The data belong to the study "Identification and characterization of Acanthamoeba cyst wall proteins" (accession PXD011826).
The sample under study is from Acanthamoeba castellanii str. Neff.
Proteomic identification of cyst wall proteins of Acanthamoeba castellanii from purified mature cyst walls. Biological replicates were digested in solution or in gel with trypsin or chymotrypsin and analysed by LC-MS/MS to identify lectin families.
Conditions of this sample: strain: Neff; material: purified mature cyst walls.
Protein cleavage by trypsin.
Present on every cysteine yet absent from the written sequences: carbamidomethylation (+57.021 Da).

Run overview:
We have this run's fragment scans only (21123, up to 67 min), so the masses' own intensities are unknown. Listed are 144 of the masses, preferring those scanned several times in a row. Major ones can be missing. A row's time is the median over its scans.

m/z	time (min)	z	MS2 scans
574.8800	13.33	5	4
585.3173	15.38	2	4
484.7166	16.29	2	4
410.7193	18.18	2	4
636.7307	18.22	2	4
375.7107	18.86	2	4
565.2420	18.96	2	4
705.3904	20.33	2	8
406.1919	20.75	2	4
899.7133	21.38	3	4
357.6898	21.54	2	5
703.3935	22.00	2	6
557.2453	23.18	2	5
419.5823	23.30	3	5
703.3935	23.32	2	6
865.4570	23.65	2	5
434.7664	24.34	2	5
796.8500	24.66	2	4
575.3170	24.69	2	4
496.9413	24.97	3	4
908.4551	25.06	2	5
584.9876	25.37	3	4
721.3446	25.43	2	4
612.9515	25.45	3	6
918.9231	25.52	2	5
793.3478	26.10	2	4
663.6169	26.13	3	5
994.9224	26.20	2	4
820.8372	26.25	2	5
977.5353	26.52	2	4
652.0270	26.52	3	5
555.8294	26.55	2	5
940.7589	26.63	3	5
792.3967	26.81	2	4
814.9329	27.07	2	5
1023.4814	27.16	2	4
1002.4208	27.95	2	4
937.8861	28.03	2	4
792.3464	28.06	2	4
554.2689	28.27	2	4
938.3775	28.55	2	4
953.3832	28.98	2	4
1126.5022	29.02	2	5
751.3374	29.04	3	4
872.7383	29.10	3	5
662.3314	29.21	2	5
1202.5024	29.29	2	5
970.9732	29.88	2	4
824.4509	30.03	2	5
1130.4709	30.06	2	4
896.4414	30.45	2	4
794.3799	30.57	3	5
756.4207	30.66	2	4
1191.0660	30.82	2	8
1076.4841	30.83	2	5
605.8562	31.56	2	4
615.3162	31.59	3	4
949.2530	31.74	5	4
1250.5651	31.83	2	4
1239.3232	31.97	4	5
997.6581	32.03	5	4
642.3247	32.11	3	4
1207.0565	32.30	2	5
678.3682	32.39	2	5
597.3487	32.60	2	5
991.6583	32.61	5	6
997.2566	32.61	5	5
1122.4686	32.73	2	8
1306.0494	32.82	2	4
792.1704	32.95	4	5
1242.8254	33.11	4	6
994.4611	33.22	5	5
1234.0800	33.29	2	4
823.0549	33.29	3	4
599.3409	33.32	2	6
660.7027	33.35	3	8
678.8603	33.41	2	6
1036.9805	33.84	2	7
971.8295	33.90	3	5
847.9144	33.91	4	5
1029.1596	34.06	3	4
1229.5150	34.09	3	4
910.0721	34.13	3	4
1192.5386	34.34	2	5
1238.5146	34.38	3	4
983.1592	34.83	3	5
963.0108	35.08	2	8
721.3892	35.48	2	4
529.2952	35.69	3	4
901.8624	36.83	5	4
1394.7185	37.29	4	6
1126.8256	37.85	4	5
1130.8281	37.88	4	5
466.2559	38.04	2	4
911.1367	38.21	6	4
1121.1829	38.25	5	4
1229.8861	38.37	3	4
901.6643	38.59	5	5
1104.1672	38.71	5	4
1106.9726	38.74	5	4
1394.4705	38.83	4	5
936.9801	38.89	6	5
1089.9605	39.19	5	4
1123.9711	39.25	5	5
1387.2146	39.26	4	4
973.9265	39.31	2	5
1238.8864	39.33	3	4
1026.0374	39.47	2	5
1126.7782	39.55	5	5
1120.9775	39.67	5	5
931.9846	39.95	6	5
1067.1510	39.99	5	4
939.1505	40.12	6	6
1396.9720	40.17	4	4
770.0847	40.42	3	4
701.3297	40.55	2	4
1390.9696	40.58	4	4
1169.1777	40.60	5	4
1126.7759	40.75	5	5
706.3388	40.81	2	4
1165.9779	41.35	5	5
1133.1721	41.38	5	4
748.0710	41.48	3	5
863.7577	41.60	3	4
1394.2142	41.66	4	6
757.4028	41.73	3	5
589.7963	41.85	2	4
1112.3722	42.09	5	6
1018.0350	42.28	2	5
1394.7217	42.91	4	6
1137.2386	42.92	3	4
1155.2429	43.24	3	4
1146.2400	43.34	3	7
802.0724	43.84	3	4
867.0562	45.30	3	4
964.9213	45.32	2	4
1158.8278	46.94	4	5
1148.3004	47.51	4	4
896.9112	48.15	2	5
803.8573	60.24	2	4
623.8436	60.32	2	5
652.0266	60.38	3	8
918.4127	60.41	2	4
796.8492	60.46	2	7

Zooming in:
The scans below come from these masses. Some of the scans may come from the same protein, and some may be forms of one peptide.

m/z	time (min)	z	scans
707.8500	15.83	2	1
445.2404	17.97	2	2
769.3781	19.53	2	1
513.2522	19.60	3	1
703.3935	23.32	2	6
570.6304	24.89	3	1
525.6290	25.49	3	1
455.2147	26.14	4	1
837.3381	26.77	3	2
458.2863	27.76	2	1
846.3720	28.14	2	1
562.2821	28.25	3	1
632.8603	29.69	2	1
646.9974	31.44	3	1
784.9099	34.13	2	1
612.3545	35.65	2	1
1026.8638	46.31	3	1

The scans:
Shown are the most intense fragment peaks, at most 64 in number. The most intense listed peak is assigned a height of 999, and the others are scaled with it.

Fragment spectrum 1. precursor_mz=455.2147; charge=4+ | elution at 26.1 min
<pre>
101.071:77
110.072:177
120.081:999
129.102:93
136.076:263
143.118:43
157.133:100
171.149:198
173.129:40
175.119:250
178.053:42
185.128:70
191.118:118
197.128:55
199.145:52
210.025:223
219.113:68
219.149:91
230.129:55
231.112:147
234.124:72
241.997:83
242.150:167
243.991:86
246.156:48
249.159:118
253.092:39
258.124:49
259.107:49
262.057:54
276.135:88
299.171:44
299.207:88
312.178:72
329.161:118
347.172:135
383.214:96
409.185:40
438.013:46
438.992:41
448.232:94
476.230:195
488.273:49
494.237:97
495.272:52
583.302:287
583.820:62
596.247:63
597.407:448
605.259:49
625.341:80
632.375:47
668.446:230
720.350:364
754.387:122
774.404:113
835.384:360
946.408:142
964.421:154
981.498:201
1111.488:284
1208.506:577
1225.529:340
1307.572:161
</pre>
Annotated peaks: a1 101.071, H immonium 110.072, F immonium 120.081, y1 175.119, y4-NH3++ 219.113, DH internal 253.092, b2-H2O 258.124, b2-NH3 259.107, b2 276.135, y2 312.178, b3-H2O 329.161, b3 347.172, y3 383.214, y10+++ 409.185, b4-H2O 476.230, b4 494.237, y5 583.302, y6 720.350, y7 835.384, y8-H2O 946.408, y8 964.421, y9 1111.488, y10-NH3 1208.506, y10 1225.529, y11-NH3 1307.572
Likeliest peptide: QFAFVNFEDHEAAHR
How sure: 0.99
From: Polyadenylate-binding protein (ACA1_234620, L8H0I0)

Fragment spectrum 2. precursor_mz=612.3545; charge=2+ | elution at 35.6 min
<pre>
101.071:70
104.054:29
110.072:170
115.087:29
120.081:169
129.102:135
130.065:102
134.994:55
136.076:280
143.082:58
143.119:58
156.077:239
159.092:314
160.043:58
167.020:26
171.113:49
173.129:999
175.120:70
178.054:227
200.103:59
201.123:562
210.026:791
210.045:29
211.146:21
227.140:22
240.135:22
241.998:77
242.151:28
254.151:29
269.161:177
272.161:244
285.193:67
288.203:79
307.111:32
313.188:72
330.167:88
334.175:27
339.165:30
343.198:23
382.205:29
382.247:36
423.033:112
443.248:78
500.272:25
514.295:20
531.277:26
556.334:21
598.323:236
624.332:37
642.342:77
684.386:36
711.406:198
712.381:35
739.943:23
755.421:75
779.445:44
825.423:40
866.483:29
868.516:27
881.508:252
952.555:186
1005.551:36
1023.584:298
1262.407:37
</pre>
Annotated peaks: H immonium 110.072, AA-CO internal 115.087, AA internal 143.082, VA-CO internal 143.119, y1 156.077, VA internal 171.113, a2 173.129, AAG internal 200.103, b2 201.123, VAA internal 242.151, b3-H2O 254.151, y2 269.161, b3 272.161, AAGL internal 313.188, ISE internal 330.167, b4 343.198, b5-H2O 382.205, y3 382.247, LISE internal 443.248, y5 598.323, y6 711.406, y8 881.508, y9 952.555, y10 1023.584
Likeliest peptide: TVAAGLISEIIH
How sure: 0.99
From: HBS1like, putative (ACA1_207360, L8GXB6)

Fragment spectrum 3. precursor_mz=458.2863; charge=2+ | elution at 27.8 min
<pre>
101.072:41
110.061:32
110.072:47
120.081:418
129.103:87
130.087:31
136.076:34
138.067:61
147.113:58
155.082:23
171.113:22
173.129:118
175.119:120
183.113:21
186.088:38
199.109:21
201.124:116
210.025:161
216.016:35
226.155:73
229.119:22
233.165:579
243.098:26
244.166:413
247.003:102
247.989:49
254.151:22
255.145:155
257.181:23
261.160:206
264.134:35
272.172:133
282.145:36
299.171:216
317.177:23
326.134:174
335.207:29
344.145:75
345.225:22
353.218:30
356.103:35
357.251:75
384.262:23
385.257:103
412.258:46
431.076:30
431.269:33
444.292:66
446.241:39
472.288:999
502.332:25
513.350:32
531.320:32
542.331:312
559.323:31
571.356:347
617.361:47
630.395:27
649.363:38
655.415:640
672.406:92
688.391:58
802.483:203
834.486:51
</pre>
Annotated peaks: Q immonium 101.072, F immonium 120.081, y1-H2O 129.103, y1-NH3 130.087, y1 147.113, IG internal 171.113, GQ internal 186.088, y2-H2O 226.155, a2 233.165, y2 244.166, b2 261.160, IGQ internal 299.171, y3 357.251, IGQL internal 412.258, b4 431.269, FIGQ internal 446.241, y5 542.331, b5 559.323, y6 655.415, b6 672.406, y7 802.483
Likeliest peptide: LFIGQLPK
How sure: 0.99
From: RNA recognition motif domain containing protein (ACA1_322080, L8GMC2)

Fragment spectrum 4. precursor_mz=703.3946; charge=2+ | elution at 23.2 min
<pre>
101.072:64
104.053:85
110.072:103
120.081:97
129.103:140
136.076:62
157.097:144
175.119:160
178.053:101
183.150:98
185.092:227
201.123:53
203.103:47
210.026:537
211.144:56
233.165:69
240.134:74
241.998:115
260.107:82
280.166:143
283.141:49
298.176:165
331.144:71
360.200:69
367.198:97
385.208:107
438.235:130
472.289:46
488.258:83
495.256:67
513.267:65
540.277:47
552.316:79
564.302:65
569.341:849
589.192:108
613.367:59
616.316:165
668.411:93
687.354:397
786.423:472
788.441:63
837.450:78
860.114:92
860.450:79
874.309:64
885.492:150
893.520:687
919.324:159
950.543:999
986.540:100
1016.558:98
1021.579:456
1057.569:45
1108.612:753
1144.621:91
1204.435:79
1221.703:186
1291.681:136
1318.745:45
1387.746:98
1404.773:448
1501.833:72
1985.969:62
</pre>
Annotated peaks: none made
Likeliest peptide: no confident match

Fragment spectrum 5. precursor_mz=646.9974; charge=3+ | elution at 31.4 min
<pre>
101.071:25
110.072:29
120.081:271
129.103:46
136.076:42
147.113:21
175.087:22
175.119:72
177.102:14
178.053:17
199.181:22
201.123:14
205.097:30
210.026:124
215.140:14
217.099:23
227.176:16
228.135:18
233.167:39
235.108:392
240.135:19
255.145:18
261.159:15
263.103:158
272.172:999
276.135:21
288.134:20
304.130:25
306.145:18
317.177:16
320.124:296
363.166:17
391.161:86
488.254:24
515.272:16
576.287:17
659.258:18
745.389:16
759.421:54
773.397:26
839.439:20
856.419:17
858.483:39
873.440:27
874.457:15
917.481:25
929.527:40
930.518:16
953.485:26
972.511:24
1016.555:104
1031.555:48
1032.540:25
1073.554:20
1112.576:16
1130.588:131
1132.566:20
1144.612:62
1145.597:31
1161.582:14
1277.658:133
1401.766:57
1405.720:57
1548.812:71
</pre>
Annotated peaks: Q immonium 101.071, F immonium 120.081, y1 175.119, FG-CO internal 177.102, TV internal 201.123, FG internal 205.097, VQ internal 228.135, a2 235.108, y2-NH3 255.145, b2 263.103, y2 272.172, FGA internal 276.135, FGT-H2O internal 288.134, FGT internal 306.145, b3 320.124, a4 363.166, b4 391.161, LMKD internal 488.254, y6 759.421, y7 858.483, y8 929.527, y9 1016.555, y10 1144.612, y13 1401.766, y14 1548.812
Likeliest peptide: DFGAFGTVQSAVLMKDPR
How sure: 0.99
From: Polyadenylate-binding protein (ACA1_234620, L8H0I0)

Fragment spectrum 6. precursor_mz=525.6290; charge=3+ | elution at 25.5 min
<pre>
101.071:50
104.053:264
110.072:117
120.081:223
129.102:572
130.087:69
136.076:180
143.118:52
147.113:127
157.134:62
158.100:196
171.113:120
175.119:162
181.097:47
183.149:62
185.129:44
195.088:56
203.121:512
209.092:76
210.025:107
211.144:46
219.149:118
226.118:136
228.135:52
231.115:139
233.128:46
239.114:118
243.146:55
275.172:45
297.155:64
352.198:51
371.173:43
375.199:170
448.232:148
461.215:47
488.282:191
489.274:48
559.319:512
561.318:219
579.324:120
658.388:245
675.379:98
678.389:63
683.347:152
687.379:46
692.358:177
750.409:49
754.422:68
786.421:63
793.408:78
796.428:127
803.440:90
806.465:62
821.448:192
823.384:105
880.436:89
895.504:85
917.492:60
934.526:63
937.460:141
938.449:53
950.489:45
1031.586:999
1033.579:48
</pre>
Annotated peaks: M immonium 104.053, Y immonium 136.076, VA-CO internal 143.118, AL-CO internal 157.134, VA internal 171.113, y1 175.119, PI-CO internal 183.149, AL internal 185.129, a2 203.121, PI internal 211.144, b2 231.115, NK internal 243.146, y3 375.199, y4 488.282, y5 559.319, y6 658.388, b7 754.422, y7-H2O 803.440, y7 821.448, b8 917.492, y8 934.526, y9 1031.586
Likeliest peptide: MVANKPIYVALAER
How sure: 0.99
From: Polyadenylate-binding protein (ACA1_234620, L8H0I0)

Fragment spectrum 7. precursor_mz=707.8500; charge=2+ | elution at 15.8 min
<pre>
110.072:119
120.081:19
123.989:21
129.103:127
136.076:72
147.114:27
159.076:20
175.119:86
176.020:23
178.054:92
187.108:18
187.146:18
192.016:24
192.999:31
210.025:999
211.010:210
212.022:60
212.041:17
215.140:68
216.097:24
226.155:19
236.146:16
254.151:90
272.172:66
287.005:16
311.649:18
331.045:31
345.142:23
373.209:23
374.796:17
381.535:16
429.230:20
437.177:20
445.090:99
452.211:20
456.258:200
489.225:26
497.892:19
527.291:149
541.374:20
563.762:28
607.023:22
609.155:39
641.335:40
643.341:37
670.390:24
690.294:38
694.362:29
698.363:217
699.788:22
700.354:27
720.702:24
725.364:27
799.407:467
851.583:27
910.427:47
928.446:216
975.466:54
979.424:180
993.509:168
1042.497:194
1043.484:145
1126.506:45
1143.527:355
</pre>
Annotated peaks: b2 159.076, y1 175.119, TI-CO internal 187.146, TI internal 215.140, TN internal 216.097, b3-H2O 254.151, y2 272.172, TNE internal 345.142, b4 373.209, y4 456.258, y5 527.291, y11-NH3++ 563.762, y6 641.335, y7 698.363, y8 799.407, y9 928.446, y10 1042.497, b12-NH3 1126.506, b12 1143.527
Likeliest peptide: GTITNETGNAPSPR
How sure: 0.99
From: Nuclear transport factor 2 (Ntf2) domain containing protein (ACA1_080570, L8HE56)

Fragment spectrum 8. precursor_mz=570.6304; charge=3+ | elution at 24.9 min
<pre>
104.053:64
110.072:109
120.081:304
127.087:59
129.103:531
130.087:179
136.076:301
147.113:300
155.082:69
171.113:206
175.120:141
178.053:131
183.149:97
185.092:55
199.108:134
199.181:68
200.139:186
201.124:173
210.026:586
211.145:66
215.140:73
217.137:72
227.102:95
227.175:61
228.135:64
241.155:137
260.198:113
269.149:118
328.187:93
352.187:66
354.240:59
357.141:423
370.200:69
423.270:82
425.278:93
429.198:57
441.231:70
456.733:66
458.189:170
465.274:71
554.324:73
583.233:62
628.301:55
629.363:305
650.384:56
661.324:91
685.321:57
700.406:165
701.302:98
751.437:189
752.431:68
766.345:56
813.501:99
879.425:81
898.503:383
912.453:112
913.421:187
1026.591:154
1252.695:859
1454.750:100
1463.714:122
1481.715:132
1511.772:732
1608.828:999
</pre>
Annotated peaks: F immonium 120.081, PG-CO internal 127.087, y1-H2O 129.103, y1-NH3 130.087, Y immonium 136.076, y1 147.113, PG internal 155.082, a2 171.113, b2 199.108, PE internal 227.102, a3 228.135, y2 260.198, PGSD internal 357.141, b5 458.189, PGSDPE internal 583.233, y5 650.384, y6 751.437, y7 898.503, y8 1026.591, y10 1252.695, y12 1454.750, y13 1511.772, y14 1608.828
Likeliest peptide: TPGSDPEKFTNIYIK
How sure: 0.99
From: Polyadenylate-binding protein (ACA1_234620, L8H0I0)

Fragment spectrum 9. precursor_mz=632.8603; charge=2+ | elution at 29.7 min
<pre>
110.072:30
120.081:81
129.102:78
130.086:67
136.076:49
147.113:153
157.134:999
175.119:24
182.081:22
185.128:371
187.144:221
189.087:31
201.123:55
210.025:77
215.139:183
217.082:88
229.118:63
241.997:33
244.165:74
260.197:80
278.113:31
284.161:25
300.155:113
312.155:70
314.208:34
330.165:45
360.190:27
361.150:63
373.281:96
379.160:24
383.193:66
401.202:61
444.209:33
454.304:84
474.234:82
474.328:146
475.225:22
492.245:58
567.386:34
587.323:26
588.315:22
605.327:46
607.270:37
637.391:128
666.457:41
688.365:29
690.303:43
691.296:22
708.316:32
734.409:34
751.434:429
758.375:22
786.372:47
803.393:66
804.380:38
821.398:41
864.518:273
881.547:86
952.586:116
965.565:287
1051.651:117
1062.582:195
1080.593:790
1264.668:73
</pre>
Annotated peaks: y1-H2O 129.102, y1-NH3 130.086, Y immonium 136.076, y1 147.113, a2 157.134, b2 185.128, DT-CO internal 189.087, LD-CO internal 201.123, DT internal 217.082, LD internal 229.118, y2 260.197, NY internal 278.113, b3 300.155, LDT-H2O internal 312.155, LDT internal 330.165, NYT-H2O internal 361.150, y3 373.281, NYT internal 379.160, b4-H2O 383.193, b4 401.202, DTLN internal 444.209, y4 474.328, TLNY internal 492.245, y5 637.391, y6-NH3 734.409, y6 751.434, y7 864.518, y8 965.565, y9-H2O 1062.582, y9 1080.593
Likeliest peptide: ALDTLNYTLIK
How sure: 0.99
From: Polyadenylate-binding protein (ACA1_234620, L8H0I0)
Likely also present: TIVASQVLPLPK/2 at m/z 633.39, with b2 215.139, y2 244.165, b3 314.208, y4 454.304, y5 567.386, y6 666.457, y8 881.547, y9 952.586, y10 1051.651

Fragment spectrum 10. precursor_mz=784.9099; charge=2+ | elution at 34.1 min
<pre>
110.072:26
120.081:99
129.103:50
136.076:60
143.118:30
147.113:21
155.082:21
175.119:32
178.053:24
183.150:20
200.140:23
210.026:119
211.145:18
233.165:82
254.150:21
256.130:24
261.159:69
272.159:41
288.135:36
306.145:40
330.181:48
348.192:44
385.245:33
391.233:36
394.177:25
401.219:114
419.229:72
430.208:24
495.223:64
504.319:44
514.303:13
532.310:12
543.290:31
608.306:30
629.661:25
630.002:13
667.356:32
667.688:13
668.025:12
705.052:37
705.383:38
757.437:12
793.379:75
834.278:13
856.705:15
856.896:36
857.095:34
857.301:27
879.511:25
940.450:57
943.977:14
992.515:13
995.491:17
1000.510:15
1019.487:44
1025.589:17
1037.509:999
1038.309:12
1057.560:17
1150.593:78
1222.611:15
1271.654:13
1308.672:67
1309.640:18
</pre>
Annotated peaks: F immonium 120.081, y1-H2O 129.103, y1 147.113, LP-CO internal 183.150, LP internal 211.145, a2 233.165, SAL-H2O internal 254.150, b2 261.159, SAL internal 272.159, FSA-H2O internal 288.135, FSA internal 306.145, b3-H2O 330.181, b3 348.192, a4 391.233, y3 394.177, b4-H2O 401.219, b4 419.229, PFGQ internal 430.208, y4 495.223, a5 504.319, b5-H2O 514.303, b5 532.310, PFGQI internal 543.290, y5 608.306, y7 793.379, y8 940.450, y9-H2O 1019.487, y9 1037.509, b10-NH3 1057.560, y10 1150.593, y12 1308.672
Likeliest peptide: LFSALPFGQITSCK
How sure: 0.99
From: Polyadenylate-binding protein (ACA1_234620, L8H0I0)

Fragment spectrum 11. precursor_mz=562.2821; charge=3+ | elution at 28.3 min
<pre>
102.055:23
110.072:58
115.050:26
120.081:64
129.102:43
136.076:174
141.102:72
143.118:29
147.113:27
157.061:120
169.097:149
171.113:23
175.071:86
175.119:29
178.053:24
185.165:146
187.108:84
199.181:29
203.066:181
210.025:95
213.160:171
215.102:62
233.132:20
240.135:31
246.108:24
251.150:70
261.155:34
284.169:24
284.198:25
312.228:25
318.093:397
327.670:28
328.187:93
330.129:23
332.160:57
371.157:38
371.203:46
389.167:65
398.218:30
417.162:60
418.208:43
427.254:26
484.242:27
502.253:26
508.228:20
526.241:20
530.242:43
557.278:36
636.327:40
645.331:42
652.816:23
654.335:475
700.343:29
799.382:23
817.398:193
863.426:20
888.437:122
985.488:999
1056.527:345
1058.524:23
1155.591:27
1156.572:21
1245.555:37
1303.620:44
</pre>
Annotated peaks: H immonium 110.072, y1-H2O 129.102, Y immonium 136.076, AP-CO internal 141.102, VA-CO internal 143.118, y1 147.113, AP internal 169.097, VA internal 171.113, a2 175.071, VL-CO internal 185.165, DV-CO internal 187.108, b2 203.066, VL internal 213.160, DV internal 215.102, APA internal 240.135, y2 284.169, LVA internal 284.198, VLV internal 312.228, b3 318.093, y5++ 327.670, DVL internal 328.187, DDV internal 330.129, PAY internal 332.160, y3 371.203, a4 389.167, b4 417.162, DVLV internal 427.254, y8-H2O++ 484.242, a5 502.253, PWSH internal 508.228, b5 530.242, y4 557.278, y5-H2O 636.327, y5 654.335, b7 700.343, y6-H2O 799.382, y6 817.398, y7 888.437, y8 985.488, y9 1056.527, y10 1155.591
Likeliest peptide: SDDVLVAPAYPWSHK
How sure: 0.99
From: Cytochrome c1, putative (ACA1_223280, L8GSQ3)

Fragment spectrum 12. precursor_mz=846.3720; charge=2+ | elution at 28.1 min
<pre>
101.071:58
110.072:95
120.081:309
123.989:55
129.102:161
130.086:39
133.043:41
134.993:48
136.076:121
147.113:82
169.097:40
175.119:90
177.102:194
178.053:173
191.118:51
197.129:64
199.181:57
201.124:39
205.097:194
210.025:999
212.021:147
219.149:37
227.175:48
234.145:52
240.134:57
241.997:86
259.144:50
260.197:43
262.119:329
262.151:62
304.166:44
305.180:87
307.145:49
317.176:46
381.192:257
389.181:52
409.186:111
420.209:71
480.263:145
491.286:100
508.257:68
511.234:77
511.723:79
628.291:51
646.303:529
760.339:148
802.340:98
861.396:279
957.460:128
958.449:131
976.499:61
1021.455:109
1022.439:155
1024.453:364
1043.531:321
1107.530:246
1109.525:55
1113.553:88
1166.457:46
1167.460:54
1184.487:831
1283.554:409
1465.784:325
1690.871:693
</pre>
Annotated peaks: F immonium 120.081, y1-H2O 129.102, y1-NH3 130.086, C(cam) immonium 133.043, Y immonium 136.076, y1 147.113, a2 177.102, b2 205.097, y2 234.145, b3 262.119, GFV internal 304.166, y3 305.180, a4 381.192, b4 409.186, y4 420.209, a5 480.263, b5 508.257, y6-H2O 628.291, y6 646.303, y7 760.339, y8 861.396, y9 1024.453, y10-NH3 1167.460, y10 1184.487, y11 1283.554
Likeliest peptide: GFGFVCYTNPEDASK
How sure: 0.99
From: Polyadenylate-binding protein (ACA1_234620, L8H0I0)

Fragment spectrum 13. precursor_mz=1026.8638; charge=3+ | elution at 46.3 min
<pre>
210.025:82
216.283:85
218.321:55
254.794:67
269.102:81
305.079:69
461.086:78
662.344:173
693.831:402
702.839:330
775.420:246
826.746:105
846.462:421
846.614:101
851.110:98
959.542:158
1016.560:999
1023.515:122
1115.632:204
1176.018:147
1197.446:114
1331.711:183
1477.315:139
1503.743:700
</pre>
Annotated peaks: y6 662.344, b14-H2O++ 693.831, b14++ 702.839, y7 775.420, y8 846.462, y9 959.542, y10 1016.560, y11 1115.632, y13 1331.711, b15 1503.743
Likeliest peptide: AVVSGRDPGYTETAVMLSEVGIALAELSSR
How sure: 0.90
From: Saccharopine dehydrogenase (ACA1_038330, L8GLR5)

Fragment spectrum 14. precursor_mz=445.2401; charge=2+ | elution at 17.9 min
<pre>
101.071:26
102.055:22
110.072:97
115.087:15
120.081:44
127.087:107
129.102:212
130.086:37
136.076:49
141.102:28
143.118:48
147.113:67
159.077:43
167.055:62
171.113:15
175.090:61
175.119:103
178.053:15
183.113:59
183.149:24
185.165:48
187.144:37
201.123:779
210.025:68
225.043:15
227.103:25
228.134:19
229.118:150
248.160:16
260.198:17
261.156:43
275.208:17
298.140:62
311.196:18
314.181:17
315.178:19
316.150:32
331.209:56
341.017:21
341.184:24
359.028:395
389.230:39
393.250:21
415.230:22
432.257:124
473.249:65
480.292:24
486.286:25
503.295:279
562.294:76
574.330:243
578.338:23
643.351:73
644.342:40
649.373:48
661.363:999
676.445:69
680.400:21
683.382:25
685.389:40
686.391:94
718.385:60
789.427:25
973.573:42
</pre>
Annotated peaks: SA internal 159.077, y1 175.119, a2 201.123, b2 229.118, b3-H2O 298.140, y3-NH3 314.181, b3 316.150, y3 331.209, y4-NH3 415.230, y4 432.257, y5 503.295, y6 574.330, y7-H2O 643.351, y7-NH3 644.342, y7 661.363
Likeliest peptide: DLSAATGVR
How sure: 0.99
From: Choice-of-anchor A domain-containing protein (ACA1_133400, L8H3L4)

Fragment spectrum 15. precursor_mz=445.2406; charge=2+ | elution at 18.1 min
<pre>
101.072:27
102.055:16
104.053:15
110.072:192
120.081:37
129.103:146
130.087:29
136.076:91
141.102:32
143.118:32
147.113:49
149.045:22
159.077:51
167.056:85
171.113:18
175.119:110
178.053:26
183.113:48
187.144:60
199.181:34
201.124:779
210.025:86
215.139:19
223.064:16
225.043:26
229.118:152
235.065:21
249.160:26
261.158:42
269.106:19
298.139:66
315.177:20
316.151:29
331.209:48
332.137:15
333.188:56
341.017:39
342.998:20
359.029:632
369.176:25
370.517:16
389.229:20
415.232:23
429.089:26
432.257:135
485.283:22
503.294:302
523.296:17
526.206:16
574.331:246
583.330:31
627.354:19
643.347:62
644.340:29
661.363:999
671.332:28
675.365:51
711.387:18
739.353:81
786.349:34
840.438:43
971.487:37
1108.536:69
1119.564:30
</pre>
Same precursor as scan 14 and at about the same time. Recurring here: scan 14's b2, b3, y1, y3, y4, y5, y6 and y7.
Annotated peaks: SA internal 159.077, y1 175.119, a2 201.124, b2 229.118, b3-H2O 298.139, b3 316.151, y3 331.209, b4-H2O 369.176, y4-NH3 415.232, y4 432.257, y5-H2O 485.283, y5 503.294, y6 574.331, y7-H2O 643.347, y7-NH3 644.340, y7 661.363
Likeliest peptide: DLSAATGVR
How sure: 0.99
From: Choice-of-anchor A domain-containing protein (ACA1_133400, L8H3L4)

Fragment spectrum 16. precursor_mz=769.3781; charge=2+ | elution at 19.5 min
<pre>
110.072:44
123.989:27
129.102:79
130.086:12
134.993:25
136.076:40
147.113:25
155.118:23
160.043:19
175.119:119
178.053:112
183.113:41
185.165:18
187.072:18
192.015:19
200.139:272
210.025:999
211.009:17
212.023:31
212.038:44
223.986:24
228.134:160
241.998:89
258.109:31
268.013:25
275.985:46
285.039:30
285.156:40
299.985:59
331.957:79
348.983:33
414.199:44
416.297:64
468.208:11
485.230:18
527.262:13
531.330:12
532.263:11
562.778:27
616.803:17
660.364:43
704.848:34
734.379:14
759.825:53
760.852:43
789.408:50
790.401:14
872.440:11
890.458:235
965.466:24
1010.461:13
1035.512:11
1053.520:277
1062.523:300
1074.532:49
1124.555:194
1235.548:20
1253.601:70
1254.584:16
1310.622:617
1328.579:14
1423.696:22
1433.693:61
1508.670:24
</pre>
Annotated peaks: Y immonium 136.076, y1 175.119, GE internal 187.072, a2 200.139, b2 228.134, GEA internal 258.109, b3 285.156, b4 414.199, y3 416.297, b5-NH3 468.208, b5 485.230, y8++ 527.262, y4 531.330, y9++ 562.778, y5 660.364, y6 789.408, y7-H2O 872.440, y7 890.458, y8-H2O 1035.512, y8 1053.520, y9 1124.555, b11 1235.548, y10 1253.601, y11 1310.622, y12 1423.696
Likeliest peptide: NLGEAYTEEDLKR
How sure: 0.99
From: Polyadenylate-binding protein (ACA1_234620, L8H0I0)

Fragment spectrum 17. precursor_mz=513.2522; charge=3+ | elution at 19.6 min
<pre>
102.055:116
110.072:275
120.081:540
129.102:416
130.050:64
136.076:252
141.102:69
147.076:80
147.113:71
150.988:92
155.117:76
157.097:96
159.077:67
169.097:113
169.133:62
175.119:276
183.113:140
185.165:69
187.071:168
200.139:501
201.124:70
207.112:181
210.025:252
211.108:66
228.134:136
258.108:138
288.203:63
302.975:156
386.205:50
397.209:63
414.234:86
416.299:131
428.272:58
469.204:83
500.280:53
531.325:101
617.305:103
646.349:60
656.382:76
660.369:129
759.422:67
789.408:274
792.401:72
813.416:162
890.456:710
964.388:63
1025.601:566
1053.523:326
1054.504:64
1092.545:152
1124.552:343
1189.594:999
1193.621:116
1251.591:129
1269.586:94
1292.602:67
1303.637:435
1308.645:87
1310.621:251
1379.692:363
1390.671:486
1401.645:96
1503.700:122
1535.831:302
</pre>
The same neutral mass as scan 16, at another charge and at about the same time. Shared peaks include that scan's y3, y4, y5, y6, y7, y8, y9 and y11.
Annotated peaks: E immonium 102.055, Y immonium 136.076, y1 175.119, a2 200.139, b2-NH3 211.108, b2 228.134, GEA internal 258.108, y6-H2O++ 386.205, y3 416.299, y4 531.325, y5 660.369, y6 789.408, y7 890.456, y8 1053.523, y9 1124.552, y11-H2O 1292.602, y11 1310.621
Likeliest peptide: NLGEAYTEEDLKR
How sure: 0.90
From: Polyadenylate-binding protein (ACA1_234620, L8H0I0)

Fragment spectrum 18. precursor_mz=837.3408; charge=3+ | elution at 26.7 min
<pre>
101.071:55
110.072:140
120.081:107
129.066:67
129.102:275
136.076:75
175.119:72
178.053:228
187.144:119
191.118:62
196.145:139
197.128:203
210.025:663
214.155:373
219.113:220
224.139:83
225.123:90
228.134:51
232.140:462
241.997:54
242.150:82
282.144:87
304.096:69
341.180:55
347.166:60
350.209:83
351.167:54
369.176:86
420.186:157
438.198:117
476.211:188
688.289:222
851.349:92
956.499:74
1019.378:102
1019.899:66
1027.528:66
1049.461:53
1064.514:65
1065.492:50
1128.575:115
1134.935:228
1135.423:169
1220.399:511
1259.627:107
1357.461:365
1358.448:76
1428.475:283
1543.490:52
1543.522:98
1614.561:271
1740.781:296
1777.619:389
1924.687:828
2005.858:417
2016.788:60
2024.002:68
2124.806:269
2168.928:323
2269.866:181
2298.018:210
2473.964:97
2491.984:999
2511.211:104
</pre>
Annotated peaks: none made
Likeliest peptide: unassigned

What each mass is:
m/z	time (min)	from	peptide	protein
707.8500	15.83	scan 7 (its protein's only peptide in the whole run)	GTITNETGNAPSPR	Nuclear transport factor 2 (Ntf2) domain containing protein (L8HE56) (rests on one peptide)
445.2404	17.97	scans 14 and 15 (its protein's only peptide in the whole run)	DLSAATGVR	Choice-of-anchor A domain-containing protein (L8H3L4) (rests on one peptide)
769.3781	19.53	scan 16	NLGEAYTEEDLKR	Polyadenylate-binding protein (L8H0I0)
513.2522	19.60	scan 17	NLGEAYTEEDLKR	Polyadenylate-binding protein (L8H0I0)
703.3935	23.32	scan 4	unknown	-
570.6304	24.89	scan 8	TPGSDPEKFTNIYIK	Polyadenylate-binding protein (L8H0I0)
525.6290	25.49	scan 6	MVANKPIYVALAER	Polyadenylate-binding protein (L8H0I0)
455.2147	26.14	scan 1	QFAFVNFEDHEAAHR	Polyadenylate-binding protein (L8H0I0)
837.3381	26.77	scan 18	unknown	-
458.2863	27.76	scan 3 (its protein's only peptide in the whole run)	LFIGQLPK	RNA recognition motif domain containing protein (L8GMC2) (rests on one peptide)
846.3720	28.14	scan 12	GFGFVCYTNPEDASK	Polyadenylate-binding protein (L8H0I0)
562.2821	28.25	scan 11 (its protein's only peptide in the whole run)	SDDVLVAPAYPWSHK	Cytochrome c1, putative (L8GSQ3) (rests on one peptide)
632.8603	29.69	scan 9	ALDTLNYTLIK	Polyadenylate-binding protein (L8H0I0)
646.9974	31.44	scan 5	DFGAFGTVQSAVLMKDPR	Polyadenylate-binding protein (L8H0I0)
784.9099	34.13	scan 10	LFSALPFGQITSCK	Polyadenylate-binding protein (L8H0I0)
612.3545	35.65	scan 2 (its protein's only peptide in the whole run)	TVAAGLISEIIH	HBS1like, putative (L8GXB6) (rests on one peptide)
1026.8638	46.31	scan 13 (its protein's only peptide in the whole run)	AVVSGRDPGYTETAVMLSEVGIALAELSSR	Saccharopine dehydrogenase (L8GLR5) (rests on one peptide)

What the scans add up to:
- Scans 1, 5, 6, 8, 9, 10, 12, 16 and 17: 8 peptides of Polyadenylate-binding protein (ACA1_234620, L8H0I0). These scans cover residues 67-77, 180-225, 230-244, 307-320, 331-345 and 354-367 of its 462 residues.